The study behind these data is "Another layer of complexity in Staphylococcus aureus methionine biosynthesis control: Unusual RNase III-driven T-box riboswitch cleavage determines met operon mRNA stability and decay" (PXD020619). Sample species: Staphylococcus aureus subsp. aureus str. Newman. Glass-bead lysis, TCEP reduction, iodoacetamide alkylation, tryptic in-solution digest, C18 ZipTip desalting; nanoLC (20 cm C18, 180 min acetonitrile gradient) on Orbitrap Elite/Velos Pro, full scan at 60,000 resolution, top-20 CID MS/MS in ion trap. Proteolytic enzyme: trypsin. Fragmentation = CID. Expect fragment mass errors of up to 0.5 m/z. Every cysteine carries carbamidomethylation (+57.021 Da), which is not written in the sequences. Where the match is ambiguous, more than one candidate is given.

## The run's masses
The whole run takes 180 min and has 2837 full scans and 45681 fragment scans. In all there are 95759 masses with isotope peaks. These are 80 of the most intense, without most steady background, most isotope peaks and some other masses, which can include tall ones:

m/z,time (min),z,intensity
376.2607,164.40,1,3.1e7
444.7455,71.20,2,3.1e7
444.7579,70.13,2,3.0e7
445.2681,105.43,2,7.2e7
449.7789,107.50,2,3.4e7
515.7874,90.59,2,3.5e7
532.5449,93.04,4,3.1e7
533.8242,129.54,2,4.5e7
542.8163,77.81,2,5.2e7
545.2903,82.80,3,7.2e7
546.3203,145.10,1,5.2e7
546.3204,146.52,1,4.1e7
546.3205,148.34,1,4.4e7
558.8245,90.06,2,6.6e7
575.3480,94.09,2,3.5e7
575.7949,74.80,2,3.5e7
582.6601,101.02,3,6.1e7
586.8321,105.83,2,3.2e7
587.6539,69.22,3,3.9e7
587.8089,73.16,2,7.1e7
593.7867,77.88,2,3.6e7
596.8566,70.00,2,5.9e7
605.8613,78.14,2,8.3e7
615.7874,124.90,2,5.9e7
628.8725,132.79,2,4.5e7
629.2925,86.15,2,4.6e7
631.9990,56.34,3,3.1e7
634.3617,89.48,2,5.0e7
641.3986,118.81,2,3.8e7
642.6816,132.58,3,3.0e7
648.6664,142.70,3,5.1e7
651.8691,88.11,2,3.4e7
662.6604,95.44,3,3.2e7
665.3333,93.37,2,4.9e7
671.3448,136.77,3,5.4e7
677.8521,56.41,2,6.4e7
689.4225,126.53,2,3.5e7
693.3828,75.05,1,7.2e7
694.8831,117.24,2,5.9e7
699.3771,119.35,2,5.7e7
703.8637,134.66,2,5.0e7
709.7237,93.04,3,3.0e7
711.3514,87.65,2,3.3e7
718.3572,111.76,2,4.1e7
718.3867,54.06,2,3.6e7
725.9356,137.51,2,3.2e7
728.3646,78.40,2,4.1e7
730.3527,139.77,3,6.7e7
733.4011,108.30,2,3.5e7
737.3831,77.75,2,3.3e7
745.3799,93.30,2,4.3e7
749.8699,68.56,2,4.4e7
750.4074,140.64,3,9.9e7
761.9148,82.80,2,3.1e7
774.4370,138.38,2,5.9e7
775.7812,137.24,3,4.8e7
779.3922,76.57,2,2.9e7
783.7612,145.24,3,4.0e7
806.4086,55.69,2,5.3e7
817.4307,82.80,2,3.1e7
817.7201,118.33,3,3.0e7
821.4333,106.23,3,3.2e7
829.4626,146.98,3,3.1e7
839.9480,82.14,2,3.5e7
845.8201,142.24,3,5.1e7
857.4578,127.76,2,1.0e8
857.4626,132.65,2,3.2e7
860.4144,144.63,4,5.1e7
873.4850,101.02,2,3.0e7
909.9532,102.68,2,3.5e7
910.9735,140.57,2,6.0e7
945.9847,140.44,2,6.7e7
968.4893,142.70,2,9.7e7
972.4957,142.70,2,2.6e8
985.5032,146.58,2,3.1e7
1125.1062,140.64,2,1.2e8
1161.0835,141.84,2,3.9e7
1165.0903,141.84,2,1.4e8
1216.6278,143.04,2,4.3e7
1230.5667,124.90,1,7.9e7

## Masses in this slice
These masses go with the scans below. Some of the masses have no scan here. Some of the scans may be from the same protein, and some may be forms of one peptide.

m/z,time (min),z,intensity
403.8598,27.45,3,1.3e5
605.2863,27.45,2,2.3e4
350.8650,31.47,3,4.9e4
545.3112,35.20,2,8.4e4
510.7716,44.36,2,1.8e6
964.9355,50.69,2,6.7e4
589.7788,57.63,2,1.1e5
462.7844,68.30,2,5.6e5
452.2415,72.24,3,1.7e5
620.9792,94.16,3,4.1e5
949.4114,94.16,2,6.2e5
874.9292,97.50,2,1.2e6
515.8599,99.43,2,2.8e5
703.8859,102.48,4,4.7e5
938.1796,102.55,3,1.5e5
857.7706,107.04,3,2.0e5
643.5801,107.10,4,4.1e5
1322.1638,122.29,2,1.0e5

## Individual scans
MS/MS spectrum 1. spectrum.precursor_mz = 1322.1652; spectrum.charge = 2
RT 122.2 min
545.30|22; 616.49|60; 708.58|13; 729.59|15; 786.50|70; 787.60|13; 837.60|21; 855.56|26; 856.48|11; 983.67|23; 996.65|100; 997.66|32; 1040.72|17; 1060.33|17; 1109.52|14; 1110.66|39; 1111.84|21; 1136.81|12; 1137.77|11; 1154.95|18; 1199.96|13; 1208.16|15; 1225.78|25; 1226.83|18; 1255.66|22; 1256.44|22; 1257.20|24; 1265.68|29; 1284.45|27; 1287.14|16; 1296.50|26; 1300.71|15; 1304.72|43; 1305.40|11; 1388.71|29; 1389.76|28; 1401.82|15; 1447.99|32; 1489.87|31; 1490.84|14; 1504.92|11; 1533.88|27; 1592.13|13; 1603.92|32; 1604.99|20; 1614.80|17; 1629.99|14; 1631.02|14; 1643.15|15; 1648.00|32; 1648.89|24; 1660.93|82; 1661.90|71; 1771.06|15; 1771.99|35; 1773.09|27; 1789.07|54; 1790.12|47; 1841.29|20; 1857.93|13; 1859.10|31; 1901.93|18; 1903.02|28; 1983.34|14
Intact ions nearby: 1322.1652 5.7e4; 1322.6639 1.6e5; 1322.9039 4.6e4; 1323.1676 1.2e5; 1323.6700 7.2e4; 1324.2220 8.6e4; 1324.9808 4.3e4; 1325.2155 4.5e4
Suggested sequence: NPTLSQTIQGNTYDNPIGLAAGFDK[Label:13C(6)15N(2)]
Confidence: high
From: Dihydroorotate dehydrogenase (quinone) (pyrD, A0A0H3KAP8)
Ion assignments: 996.65 y10+; 1660.93 y16+; 1661.90 y16+ isotope; 786.50 y8+; 616.49 y6+; 1789.07 y17+; 1790.12 y17+ isotope; 1110.66 y11+; 1771.99 y17-NH3+; 997.66 y10+ isotope; 1603.92 y15+; 1648.00 b15+; 1489.87 y14+; 1388.71 y13+; 1389.76 y13+ isotope; 1773.09 y17-NH3+ isotope; 1533.88 b14+; 855.56 b8+; 1225.78 y12+; 1648.89 b15+ isotope; 983.67 b9+; 1256.44 y24-H2O++; 545.30 y5+; 1255.66 b12+; 1111.84 y11+ isotope; 837.60 b8-H2O+; 1604.99 y15+ isotope; 1226.83 y12+ isotope; 1901.93 y18+; 1040.72 b10+; 729.59 y7+; 1771.06 y17-H2O+; 1401.82 b13-NH3+; 1490.84 y14+ isotope; 1857.93 b17+; 787.60 y8+ isotope; 1136.81 b11-H2O+; 856.48 b8+ isotope

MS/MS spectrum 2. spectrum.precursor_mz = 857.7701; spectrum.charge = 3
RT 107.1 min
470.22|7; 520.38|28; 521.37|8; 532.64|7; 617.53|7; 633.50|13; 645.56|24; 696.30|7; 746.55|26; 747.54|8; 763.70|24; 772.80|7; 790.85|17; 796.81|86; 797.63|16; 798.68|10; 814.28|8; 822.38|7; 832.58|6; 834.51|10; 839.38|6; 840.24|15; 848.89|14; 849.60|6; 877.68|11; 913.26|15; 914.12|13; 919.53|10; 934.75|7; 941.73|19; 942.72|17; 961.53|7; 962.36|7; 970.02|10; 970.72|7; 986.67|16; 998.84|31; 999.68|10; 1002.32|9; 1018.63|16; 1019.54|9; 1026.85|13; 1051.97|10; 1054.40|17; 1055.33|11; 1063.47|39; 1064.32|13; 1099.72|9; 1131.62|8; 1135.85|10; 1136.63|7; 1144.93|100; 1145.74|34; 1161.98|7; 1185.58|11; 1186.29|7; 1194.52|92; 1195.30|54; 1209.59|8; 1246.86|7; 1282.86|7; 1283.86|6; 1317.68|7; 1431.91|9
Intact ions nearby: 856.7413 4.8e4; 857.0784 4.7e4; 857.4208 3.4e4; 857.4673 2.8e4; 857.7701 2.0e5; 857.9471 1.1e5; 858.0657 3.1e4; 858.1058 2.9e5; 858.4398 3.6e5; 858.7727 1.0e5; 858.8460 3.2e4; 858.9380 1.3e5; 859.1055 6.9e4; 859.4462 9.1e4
Suggested sequence: AIVYENGPHVTTPEWMLLPMHK[Label:13C(6)15N(2)]
Confidence: high
From: Aerobic glycerol-3-phosphate dehydrogenase (glpD, Q99UH2)
Ion assignments: 1144.93 y19++; 1194.52 y20++; 796.81 y20+++; 1063.47 y8+ or y18++; 998.84 y17++; 520.38 y4+; 746.55 y6+ or y12++; 763.70 y19+++; 645.56 y10++; 941.73 y16++; 913.26 y15++; 1026.85 b18++; 633.50 y5+; 877.68 y7+; 1135.85 y19-H2O++; 834.51 y21+++; 970.02 b17++; 1131.62 b20-H2O++; 521.37 y4+ isotope; 696.30 y11++; 1282.86 b12+; 1283.86 b12+ isotope

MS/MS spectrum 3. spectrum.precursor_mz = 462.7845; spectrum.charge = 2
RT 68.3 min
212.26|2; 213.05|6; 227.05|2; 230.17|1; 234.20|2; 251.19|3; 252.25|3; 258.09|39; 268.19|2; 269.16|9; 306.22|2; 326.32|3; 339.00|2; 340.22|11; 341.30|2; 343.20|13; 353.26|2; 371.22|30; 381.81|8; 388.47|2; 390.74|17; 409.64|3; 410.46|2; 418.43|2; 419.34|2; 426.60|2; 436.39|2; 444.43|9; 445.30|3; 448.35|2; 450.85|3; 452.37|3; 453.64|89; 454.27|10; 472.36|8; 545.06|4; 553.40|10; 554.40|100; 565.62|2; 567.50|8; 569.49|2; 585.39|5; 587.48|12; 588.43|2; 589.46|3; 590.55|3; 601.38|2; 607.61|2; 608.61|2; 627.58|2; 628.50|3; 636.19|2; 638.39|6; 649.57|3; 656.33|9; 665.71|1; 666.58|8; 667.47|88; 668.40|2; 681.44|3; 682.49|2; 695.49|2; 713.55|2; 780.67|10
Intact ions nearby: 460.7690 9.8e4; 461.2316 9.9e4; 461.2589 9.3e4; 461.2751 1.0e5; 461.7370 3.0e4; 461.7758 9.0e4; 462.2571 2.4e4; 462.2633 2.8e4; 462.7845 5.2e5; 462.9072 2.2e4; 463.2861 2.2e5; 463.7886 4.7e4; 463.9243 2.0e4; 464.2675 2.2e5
Suggested sequence: SGLLTIAGGK[Label:13C(6)15N(2)]
Confidence: high
From: Aerobic glycerol-3-phosphate dehydrogenase (glpD, Q99UH2)
Ion assignments: 554.40 y6+; 453.64 precursor-H2O++; 667.47 y7+; 258.09 b3+; 371.22 b4+; 390.74 y8++; 343.20 a4+; 340.22 y4+; 780.67 y8+; 269.16 y3+; 656.33 b7+; 472.36 b5+; 638.39 b7-H2O+; 585.39 b6+; 252.25 y3-NH3+; 251.19 y3-H2O+; 419.34 y9++; 668.40 y7+ isotope; 713.55 b8+

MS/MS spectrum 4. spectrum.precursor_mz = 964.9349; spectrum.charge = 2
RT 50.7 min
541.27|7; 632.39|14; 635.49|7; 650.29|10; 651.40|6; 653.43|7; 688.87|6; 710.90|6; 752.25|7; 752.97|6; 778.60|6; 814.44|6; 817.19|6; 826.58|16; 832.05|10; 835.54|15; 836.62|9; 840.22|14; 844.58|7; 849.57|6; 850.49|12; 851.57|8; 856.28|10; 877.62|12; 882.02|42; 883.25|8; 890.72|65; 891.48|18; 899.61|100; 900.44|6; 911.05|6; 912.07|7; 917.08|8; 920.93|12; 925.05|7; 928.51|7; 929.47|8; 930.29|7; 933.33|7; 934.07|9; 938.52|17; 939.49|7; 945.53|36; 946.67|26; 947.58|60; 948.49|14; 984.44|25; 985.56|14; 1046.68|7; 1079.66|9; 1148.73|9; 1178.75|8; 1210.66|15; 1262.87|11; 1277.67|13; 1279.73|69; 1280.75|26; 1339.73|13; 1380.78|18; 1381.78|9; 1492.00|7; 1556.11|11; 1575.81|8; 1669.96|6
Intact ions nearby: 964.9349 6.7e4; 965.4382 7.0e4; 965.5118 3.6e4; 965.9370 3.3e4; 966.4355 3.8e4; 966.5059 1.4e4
Suggested sequence: ACTSETPK[Label:13C(6)15N(2)]TPEETDNQL
Confidence: high
From: Uncharacterized protein (NWMN_2243, A0A0H3KEQ5)
Ion assignments: 899.61 b16++; 1279.73 y11+; 890.72 b16-H2O++; 945.53 y8+; 1280.75 y11+ isotope; 946.67 y8+ isotope; 984.44 b9+; 1380.78 y12+; 835.54 b15++; 1210.66 b11+; 985.56 b9+ isotope; 632.39 b6-H2O+; 1339.73 b12+; 650.29 b6+; 1381.78 y12+ isotope; 929.47 y16++; 1046.68 y9+; 928.51 y8-NH3+; 1669.96 b15+; 849.57 y15++

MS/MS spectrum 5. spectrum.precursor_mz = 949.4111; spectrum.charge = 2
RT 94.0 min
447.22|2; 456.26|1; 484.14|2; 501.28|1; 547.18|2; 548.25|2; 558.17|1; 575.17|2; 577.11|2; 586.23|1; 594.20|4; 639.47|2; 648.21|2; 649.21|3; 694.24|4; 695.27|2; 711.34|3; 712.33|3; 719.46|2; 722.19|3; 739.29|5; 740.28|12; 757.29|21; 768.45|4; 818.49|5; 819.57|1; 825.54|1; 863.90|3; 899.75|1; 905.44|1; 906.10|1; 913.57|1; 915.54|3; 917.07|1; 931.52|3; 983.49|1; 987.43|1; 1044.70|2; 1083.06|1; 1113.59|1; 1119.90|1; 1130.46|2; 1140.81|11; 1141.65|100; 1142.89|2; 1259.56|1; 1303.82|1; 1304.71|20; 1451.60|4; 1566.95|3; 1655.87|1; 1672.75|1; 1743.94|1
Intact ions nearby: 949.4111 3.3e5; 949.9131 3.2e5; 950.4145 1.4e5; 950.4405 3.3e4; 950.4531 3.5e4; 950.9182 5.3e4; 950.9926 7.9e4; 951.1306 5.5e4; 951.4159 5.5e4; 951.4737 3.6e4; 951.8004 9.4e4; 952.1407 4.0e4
Suggested sequence: GNCDFYPEFENEAVAK[Label:13C(6)15N(2)]
Confidence: high
From: Phosphoesterase (NWMN_1065, A0A0H3K885)
Ion assignments: 1141.65 y10+; 757.29 b6+; 1304.71 y11+; 740.28 b6-NH3+; 739.29 b6-H2O+; 594.20 b5+; 768.45 y7+; 915.54 y8+; 1566.95 y13+; 863.90 y14++; 639.47 y6+; 1130.46 b9+; 1672.75 b14+; 1259.56 b10+

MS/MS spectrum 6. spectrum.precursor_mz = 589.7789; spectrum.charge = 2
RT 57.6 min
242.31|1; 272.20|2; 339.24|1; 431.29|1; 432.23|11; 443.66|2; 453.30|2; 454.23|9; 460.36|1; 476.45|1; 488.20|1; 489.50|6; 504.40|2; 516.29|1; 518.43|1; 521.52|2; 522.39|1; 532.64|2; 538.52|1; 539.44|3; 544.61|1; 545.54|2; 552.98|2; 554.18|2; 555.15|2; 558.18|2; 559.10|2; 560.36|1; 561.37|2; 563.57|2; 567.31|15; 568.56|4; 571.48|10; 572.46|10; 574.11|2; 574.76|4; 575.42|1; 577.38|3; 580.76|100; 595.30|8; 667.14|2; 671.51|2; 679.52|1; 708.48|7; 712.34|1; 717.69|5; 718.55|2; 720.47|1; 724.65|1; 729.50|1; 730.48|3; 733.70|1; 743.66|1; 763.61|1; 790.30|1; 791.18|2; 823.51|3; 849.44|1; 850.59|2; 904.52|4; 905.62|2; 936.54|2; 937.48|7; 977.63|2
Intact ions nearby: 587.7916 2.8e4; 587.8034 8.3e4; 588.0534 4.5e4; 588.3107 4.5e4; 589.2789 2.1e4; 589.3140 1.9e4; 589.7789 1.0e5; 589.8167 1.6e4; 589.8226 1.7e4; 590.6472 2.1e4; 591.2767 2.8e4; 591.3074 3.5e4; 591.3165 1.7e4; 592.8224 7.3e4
Suggested sequence: QLNDLYCSR[Label:13C(6)15N(4)]
Confidence: high
From: Shikimate kinase (aroK, A6QH82)
Ion assignments: 580.76 precursor-H2O++; 567.31 b5-NH3+; 432.23 y3+; 454.23 b4-NH3+; 595.30 y4+; 937.48 y7+; 708.48 y5+; 730.48 b6-NH3+; 577.38 y4-H2O+; 823.51 y6+; 272.20 y2+

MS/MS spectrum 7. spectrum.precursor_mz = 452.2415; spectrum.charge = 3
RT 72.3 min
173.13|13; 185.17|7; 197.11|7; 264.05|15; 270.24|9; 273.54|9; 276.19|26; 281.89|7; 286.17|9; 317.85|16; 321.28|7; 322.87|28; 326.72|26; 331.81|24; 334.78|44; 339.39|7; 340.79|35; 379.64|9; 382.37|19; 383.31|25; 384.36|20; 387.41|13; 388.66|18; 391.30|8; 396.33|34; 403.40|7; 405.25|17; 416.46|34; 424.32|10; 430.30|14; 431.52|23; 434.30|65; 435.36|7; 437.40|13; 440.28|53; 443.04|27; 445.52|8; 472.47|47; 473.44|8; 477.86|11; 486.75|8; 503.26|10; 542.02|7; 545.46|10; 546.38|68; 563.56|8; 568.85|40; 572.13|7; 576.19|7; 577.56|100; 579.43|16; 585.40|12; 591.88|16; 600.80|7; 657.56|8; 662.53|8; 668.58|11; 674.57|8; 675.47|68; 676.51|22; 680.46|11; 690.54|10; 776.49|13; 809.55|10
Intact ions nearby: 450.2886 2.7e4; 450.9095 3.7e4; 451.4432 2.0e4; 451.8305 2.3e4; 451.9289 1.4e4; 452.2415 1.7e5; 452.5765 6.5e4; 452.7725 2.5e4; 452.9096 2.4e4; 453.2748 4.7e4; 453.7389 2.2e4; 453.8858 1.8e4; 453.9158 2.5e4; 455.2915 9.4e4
Suggested sequence: SLHQLTEYIDK[Label:13C(6)15N(2)]
Confidence: high
From: Teichoic acid biosynthesis protein B (tagB, A0A0H3K6K9)
Ion assignments: 546.38 y4+; 675.47 y5+; 340.79 b6++; 396.33 b7-H2O++; 383.31 y3+; 676.51 y5+ isotope; 388.66 y6++; 405.25 b7++; 579.43 b5+; 776.49 y6+; 173.13 a2+; 680.46 b6+; 809.55 b7+; 270.24 y2+; 445.52 y7++; 486.75 b8++; 662.53 b6-H2O+; 600.80 b10++

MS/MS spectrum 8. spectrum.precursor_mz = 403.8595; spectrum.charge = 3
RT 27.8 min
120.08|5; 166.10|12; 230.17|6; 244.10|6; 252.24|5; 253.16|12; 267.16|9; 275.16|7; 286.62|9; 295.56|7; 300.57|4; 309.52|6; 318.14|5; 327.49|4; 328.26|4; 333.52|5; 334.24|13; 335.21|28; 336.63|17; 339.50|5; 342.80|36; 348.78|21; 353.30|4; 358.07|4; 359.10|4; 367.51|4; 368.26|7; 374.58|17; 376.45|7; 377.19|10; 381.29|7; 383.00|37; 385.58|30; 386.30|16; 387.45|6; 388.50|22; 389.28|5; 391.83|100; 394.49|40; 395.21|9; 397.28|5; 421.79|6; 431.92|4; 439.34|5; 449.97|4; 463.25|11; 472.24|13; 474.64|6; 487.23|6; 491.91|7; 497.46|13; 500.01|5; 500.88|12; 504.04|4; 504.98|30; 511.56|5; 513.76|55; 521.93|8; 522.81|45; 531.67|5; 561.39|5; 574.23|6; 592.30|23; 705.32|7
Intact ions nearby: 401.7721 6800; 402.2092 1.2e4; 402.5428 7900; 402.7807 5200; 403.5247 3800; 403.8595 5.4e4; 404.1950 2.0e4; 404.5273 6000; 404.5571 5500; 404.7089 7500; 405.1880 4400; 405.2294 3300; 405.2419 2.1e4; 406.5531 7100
Suggested sequence: HHETISHTTF
Confidence: high
From: Phosphoesterase (NWMN_1065, A0A0H3K885)
Ion assignments: 513.76 b9-H2O++; 522.81 b9++; 504.98 y4+ or b4+; 592.30 y5+; 472.24 b8++; 166.10 y1+; 253.16 b4++ or y4++; 463.25 b8-H2O++; 267.16 y2+; 275.16 b2+; 421.79 b7++; 120.08 imm F

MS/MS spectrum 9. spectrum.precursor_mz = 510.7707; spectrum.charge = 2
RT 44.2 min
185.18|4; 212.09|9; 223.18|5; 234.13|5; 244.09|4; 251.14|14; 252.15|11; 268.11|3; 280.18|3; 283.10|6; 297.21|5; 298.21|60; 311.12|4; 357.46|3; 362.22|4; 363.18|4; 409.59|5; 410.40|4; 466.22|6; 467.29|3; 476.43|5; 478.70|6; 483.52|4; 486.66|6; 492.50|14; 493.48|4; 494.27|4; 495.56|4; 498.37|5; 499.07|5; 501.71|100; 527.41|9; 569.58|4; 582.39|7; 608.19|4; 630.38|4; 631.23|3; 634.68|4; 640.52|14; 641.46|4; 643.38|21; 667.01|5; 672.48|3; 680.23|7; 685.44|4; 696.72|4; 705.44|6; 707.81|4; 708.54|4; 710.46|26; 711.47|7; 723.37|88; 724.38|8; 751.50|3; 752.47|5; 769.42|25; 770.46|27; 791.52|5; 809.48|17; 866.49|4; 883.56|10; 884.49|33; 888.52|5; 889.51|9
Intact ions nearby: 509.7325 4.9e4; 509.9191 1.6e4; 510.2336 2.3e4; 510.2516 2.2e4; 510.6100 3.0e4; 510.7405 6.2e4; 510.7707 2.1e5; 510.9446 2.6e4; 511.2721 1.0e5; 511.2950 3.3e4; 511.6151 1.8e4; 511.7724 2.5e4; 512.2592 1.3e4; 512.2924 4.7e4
Suggested sequence: K[Label:13C(6)15N(2)]DEIWEGK[Label:13C(6)15N(2)]
Confidence: high
From: Aerobic glycerol-3-phosphate dehydrogenase (glpD, Q99UH2)
Ion assignments: 501.71 precursor-H2O++; 884.49 y7+; 769.42 y6+; 809.48 b6+; 640.52 y5+; 212.09 y2+; 527.41 y4+; 752.47 y6-NH3+; 476.43 b4-H2O+; 791.52 b6-H2O+; 234.13 b2-H2O+; 641.46 y5+ isotope; 751.50 y6-H2O+

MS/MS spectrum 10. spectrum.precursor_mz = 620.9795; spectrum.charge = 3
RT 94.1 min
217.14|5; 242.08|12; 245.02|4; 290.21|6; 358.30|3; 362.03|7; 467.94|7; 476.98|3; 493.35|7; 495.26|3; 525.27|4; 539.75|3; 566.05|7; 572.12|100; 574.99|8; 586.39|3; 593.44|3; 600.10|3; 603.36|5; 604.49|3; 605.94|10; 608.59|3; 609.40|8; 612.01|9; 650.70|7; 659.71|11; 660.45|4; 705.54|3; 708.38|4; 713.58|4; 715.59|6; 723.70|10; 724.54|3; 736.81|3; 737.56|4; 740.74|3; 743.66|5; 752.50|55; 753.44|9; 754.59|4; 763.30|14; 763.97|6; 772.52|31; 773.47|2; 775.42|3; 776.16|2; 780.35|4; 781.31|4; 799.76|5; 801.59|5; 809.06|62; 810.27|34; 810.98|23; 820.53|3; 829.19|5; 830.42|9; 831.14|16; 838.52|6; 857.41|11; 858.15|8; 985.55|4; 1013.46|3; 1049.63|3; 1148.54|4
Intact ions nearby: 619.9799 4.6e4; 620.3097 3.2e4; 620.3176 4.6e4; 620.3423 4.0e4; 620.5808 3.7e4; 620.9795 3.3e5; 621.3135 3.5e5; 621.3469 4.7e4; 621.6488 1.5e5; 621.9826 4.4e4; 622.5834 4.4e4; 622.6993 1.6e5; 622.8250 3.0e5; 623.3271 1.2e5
Suggested sequence: FPLGQAVYFDTEK[Label:13C(6)15N(2)]DGR[Label:13C(6)15N(4)]
Confidence: high
From: Aerobic glycerol-3-phosphate dehydrogenase (glpD, Q99UH2)
Ion assignments: 572.12 y15+++; 809.06 y14++; 752.50 y13++; 242.08 y2+; 659.71 y11++; 857.41 y15++; 723.70 y12++ or y6+; 574.99 y9++; 838.52 y7+; 217.14 a2+; 985.55 y8+; 1148.54 y9+; 713.58 b7+; 820.53 y7-H2O+; 358.30 b3+

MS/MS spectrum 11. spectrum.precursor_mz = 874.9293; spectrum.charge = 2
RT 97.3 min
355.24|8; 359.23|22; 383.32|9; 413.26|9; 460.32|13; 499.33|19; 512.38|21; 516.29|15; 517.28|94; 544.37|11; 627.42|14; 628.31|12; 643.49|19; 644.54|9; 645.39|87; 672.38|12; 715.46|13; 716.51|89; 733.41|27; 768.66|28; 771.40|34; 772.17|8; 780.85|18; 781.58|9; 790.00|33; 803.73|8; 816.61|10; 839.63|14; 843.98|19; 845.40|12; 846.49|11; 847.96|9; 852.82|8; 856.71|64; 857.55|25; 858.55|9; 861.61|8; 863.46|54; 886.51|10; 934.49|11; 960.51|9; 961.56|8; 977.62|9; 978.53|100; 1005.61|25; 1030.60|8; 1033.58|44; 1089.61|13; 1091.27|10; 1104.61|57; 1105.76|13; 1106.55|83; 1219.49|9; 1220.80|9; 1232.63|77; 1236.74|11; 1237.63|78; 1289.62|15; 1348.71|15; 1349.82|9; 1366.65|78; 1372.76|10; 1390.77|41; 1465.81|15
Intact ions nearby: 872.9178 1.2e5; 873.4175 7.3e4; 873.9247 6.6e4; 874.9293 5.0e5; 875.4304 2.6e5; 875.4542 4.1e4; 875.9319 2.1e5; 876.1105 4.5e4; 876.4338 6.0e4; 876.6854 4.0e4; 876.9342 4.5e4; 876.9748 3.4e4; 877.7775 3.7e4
Suggested sequence: VALVEMQDFAQGTSSR[Label:13C(6)15N(4)]
Confidence: high
From: Aerobic glycerol-3-phosphate dehydrogenase (glpD, Q99UH2)
Ion assignments: 978.53 y9+; 517.28 y5+; 716.51 y7+; 645.39 y6+; 1106.55 y10+; 1366.65 y12+; 1237.63 y11+; 1232.63 b11+; 1104.61 b10+; 863.46 y8+; 1033.58 b9+; 1390.77 b13+; 771.40 b7+; 790.00 y14++; 733.41 y13++; 1005.61 a9+; 359.23 y3+; 512.38 b5+; 643.49 b6+; 499.33 y5-H2O+; 1465.81 y13+; 1289.62 b12+; 627.42 y6-H2O+; 460.32 y4+; 1105.76 b10+ isotope; 816.61 y15-H2O++; 1372.76 b13-H2O+; 886.51 b8+; 383.32 b4+; 960.51 y9-H2O+; 644.54 b6+ isotope; 355.24 a4+

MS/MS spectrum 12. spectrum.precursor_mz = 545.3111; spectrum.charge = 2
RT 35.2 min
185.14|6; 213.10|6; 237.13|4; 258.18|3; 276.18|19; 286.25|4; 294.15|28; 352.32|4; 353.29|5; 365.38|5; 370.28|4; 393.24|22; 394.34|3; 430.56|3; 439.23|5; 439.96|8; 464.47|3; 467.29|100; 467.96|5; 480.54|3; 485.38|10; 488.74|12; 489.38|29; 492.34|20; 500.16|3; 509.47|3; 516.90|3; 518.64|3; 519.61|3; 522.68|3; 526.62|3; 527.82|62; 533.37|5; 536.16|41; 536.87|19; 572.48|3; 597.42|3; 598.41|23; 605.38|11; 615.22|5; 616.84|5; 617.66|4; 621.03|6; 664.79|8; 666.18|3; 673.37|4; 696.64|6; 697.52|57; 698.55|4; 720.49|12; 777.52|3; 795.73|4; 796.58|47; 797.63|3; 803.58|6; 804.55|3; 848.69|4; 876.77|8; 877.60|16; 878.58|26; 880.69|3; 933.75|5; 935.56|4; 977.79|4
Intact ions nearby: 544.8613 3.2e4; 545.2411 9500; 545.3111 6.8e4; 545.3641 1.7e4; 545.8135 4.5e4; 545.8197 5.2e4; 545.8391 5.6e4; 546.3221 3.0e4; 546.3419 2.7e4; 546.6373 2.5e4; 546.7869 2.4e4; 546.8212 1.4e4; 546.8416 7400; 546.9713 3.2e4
Suggested sequence: GVHVVIDQSK[Label:13C(6)15N(2)]
Confidence: high
From: Aerobic glycerol-3-phosphate dehydrogenase (glpD, Q99UH2)
Ion assignments: 467.29 y8++ or y4-H2O+; 697.52 y6+; 796.58 y7+; 536.16 precursor-H2O++; 294.15 b3+; 598.41 y5+; 393.24 b4+; 492.34 b5+; 276.18 b3-H2O+; 720.49 b7+; 605.38 b6+; 485.38 y4+; 353.29 y3-NH3+; 365.38 a4+; 935.56 b9+; 370.28 y3+; 848.69 b8+; 698.55 y6+ isotope; 352.32 y3-H2O+; 797.63 y7+ isotope; 394.34 b4+ isotope

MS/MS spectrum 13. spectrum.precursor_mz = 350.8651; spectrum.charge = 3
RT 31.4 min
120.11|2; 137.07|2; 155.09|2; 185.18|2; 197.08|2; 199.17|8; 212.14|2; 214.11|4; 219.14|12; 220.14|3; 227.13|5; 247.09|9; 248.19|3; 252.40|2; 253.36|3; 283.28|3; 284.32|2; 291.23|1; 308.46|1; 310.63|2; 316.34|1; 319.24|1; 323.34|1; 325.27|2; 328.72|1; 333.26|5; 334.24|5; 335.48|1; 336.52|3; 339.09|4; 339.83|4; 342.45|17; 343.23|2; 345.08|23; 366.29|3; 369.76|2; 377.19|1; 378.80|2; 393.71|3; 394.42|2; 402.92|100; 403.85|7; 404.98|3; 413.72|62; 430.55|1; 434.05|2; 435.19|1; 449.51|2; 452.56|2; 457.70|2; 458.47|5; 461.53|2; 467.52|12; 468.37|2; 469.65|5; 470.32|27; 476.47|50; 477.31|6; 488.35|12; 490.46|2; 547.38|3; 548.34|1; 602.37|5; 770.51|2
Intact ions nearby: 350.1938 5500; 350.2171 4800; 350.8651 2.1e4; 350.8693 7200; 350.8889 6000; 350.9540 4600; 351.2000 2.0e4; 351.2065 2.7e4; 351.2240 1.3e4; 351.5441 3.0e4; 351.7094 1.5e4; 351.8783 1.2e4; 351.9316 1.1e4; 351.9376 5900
Suggested sequence: VFSTLHPNK[Label:13C(6)15N(2)]
Confidence: high
From: Alanine racemase (alr, A6QIR5) (or a close relative)
Ion assignments: 402.92 y7++; 476.47 y8++; 345.08 precursor-H2O+++; 219.14 a2+; 467.52 y8-H2O++; 247.09 b2+; 366.29 y3+; 120.11 imm F

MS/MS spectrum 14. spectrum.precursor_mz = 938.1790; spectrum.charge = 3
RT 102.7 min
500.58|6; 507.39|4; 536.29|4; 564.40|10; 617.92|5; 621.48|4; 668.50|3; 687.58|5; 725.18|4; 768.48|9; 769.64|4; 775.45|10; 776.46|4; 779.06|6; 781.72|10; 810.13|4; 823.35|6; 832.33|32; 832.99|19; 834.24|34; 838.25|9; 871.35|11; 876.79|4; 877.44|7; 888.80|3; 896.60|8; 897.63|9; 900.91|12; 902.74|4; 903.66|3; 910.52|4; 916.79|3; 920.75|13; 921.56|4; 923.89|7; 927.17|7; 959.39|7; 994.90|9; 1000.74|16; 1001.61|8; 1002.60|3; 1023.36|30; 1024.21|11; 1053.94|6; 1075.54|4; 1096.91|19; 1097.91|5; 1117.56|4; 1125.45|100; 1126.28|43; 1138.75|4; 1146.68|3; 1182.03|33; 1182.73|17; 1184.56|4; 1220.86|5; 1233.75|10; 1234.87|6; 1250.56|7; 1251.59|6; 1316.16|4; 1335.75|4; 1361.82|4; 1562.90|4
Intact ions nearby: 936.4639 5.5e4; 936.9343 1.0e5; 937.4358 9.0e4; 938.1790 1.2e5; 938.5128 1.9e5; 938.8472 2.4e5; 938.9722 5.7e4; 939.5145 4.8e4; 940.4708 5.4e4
Suggested sequence: ALEHLGFGALELGGITPK[Label:13C(6)15N(2)]PQPGNPQPR[Label:13C(6)15N(4)]
Confidence: high
From: Dihydroorotate dehydrogenase (quinone) (pyrD, A0A0H3KAP8)
Ion assignments: 1125.45 y22++; 834.24 y24+++; 1182.03 y23++; 1023.36 y20++; 1096.91 y21++ or b22++; 1000.74 y9+; 564.40 b5+; 1233.75 y11+; 781.72 y15++ or b16-H2O++; 775.45 y7+; 838.25 y16++; 768.48 b7+; 994.90 y19++; 896.60 b9+; 1001.61 y9+ isotope; 1234.87 y11+ isotope; 902.74 y17++; 507.39 y4+; 769.64 b7+ isotope; 1138.75 b11+; 776.46 y7+ isotope

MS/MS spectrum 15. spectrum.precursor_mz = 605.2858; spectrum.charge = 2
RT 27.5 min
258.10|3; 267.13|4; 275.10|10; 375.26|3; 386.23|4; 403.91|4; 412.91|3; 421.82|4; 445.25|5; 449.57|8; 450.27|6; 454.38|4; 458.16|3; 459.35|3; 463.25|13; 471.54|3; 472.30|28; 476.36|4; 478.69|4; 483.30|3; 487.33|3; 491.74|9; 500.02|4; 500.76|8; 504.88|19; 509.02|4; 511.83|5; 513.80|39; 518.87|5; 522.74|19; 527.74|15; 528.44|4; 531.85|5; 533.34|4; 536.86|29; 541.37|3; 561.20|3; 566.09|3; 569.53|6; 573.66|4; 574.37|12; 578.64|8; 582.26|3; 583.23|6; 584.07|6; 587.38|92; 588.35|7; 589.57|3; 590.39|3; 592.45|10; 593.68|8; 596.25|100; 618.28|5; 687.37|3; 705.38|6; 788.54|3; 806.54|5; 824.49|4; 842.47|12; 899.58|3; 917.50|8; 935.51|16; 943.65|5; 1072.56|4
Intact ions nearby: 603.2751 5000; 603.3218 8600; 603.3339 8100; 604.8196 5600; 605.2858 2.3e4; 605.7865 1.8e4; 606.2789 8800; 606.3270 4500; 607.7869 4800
Same neutral mass as scan 8, at another charge and at about the same time. Recurring here: scan 8's b2+, b8++, b9++, y2+ and y5+.
Suggested sequence: HHETISHTTF
Confidence: high
From: Phosphoesterase (NWMN_1065, A0A0H3K885)
Ion assignments: 596.25 precursor-H2O++; 513.80 b9-H2O++; 536.86 y9++; 472.30 b8++; 522.74 b9++; 935.51 y8+; 527.74 y9-H2O++; 574.37 y5-H2O+; 842.47 b7+; 592.45 y5+; 275.10 b2+; 917.50 y8-H2O+; 806.54 y7+; 618.28 b5+; 943.65 b8+; 824.49 b7-H2O+; 386.23 b3-H2O+; 1072.56 y9+; 267.13 y2+

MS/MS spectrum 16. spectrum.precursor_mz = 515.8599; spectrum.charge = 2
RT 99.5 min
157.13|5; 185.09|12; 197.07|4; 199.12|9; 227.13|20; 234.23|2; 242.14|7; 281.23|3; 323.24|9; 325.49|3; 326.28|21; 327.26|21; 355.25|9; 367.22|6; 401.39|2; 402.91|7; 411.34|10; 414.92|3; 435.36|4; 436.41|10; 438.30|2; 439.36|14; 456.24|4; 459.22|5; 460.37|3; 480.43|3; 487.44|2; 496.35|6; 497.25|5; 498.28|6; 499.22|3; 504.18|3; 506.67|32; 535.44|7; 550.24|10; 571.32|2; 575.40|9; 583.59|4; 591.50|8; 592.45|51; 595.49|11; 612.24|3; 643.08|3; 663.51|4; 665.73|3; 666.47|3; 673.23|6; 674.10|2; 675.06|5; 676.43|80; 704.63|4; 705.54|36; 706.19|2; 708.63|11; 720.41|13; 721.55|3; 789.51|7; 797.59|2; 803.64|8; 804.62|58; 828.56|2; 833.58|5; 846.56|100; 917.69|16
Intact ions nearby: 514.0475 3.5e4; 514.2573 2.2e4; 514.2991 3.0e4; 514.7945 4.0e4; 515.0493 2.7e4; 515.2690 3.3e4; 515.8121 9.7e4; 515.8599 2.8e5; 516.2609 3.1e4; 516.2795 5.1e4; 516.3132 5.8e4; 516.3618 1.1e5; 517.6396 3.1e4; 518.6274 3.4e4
Suggested sequence: ILVLGVLPAK[Label:13C(6)15N(2)]
Confidence: high
From: Alanine racemase (alr, A6QIR5) (or a close relative)
Ion assignments: 804.62 y8+; 592.45 y6+; 705.54 y7+; 506.67 precursor-H2O++; 326.28 b3+; 227.13 b2+; 917.69 y9+; 439.36 b4+; 595.49 b6+; 708.63 b7+; 411.34 a4+; 436.41 y4+; 199.12 a2+; 575.40 y6-NH3+; 323.24 y3+; 535.44 y5+; 402.91 y8++; 496.35 b5+

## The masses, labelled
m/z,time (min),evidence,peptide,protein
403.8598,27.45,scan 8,HHETISHTTF,Phosphoesterase (A0A0H3K885)
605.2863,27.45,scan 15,HHETISHTTF,Phosphoesterase (A0A0H3K885)
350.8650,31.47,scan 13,VFSTLHPNK[Label:13C(6)15N(2)],alr (or a close relative)
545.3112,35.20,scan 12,GVHVVIDQSK[Label:13C(6)15N(2)],glpD
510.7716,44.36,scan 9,K[Label:13C(6)15N(2)]DEIWEGK[Label:13C(6)15N(2)],glpD
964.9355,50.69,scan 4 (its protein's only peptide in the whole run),ACTSETPK[Label:13C(6)15N(2)]TPEETDNQL,Uncharacterized protein (A0A0H3KEQ5) (rests on one peptide)
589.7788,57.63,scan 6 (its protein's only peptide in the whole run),QLNDLYCSR[Label:13C(6)15N(4)],aroK (rests on one peptide)
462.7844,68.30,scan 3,SGLLTIAGGK[Label:13C(6)15N(2)],glpD
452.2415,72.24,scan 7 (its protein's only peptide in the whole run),SLHQLTEYIDK[Label:13C(6)15N(2)],tagB (rests on one peptide)
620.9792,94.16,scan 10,FPLGQAVYFDTEK[Label:13C(6)15N(2)]DGR[Label:13C(6)15N(4)],glpD
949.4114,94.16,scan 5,GNCDFYPEFENEAVAK[Label:13C(6)15N(2)],Phosphoesterase (A0A0H3K885)
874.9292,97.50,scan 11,VALVEMQDFAQGTSSR[Label:13C(6)15N(4)],glpD
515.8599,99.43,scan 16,ILVLGVLPAK[Label:13C(6)15N(2)],alr (or a close relative)
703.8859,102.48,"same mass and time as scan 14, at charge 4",ALEHLGFGALELGGITPK[Label:13C(6)15N(2)]PQPGNPQPR[Label:13C(6)15N(4)],pyrD
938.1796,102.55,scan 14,ALEHLGFGALELGGITPK[Label:13C(6)15N(2)]PQPGNPQPR[Label:13C(6)15N(4)],pyrD
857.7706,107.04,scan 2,AIVYENGPHVTTPEWMLLPMHK[Label:13C(6)15N(2)],glpD
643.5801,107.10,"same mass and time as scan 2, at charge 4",AIVYENGPHVTTPEWMLLPMHK[Label:13C(6)15N(2)],glpD
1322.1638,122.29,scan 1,NPTLSQTIQGNTYDNPIGLAAGFDK[Label:13C(6)15N(2)],pyrD

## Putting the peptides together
- Scans 1 and 14: 2 peptides of Dihydroorotate dehydrogenase (quinone) (pyrD, A0A0H3KAP8). These scans cover residues 46-70 and 77-103 of its 354 residues.
- Scans 2, 3, 9, 10, 11 and 12: 6 peptides of Aerobic glycerol-3-phosphate dehydrogenase (glpD, Q99UH2). These scans cover residues 45-60, 88-109, 254-279 and 358-375 of its 557 residues.
- Scans 5, 8 and 15: 2 peptides of Phosphoesterase (NWMN_1065, A0A0H3K885). These scans cover residues 53-68 and 158-167 of its 167 residues.
- Scans 13 and 16: 2 peptides of Alanine racemase (alr, A6QIR5). These scans cover residues 24-32 and 82-91 of its 382 residues. Each could also come from a close relative.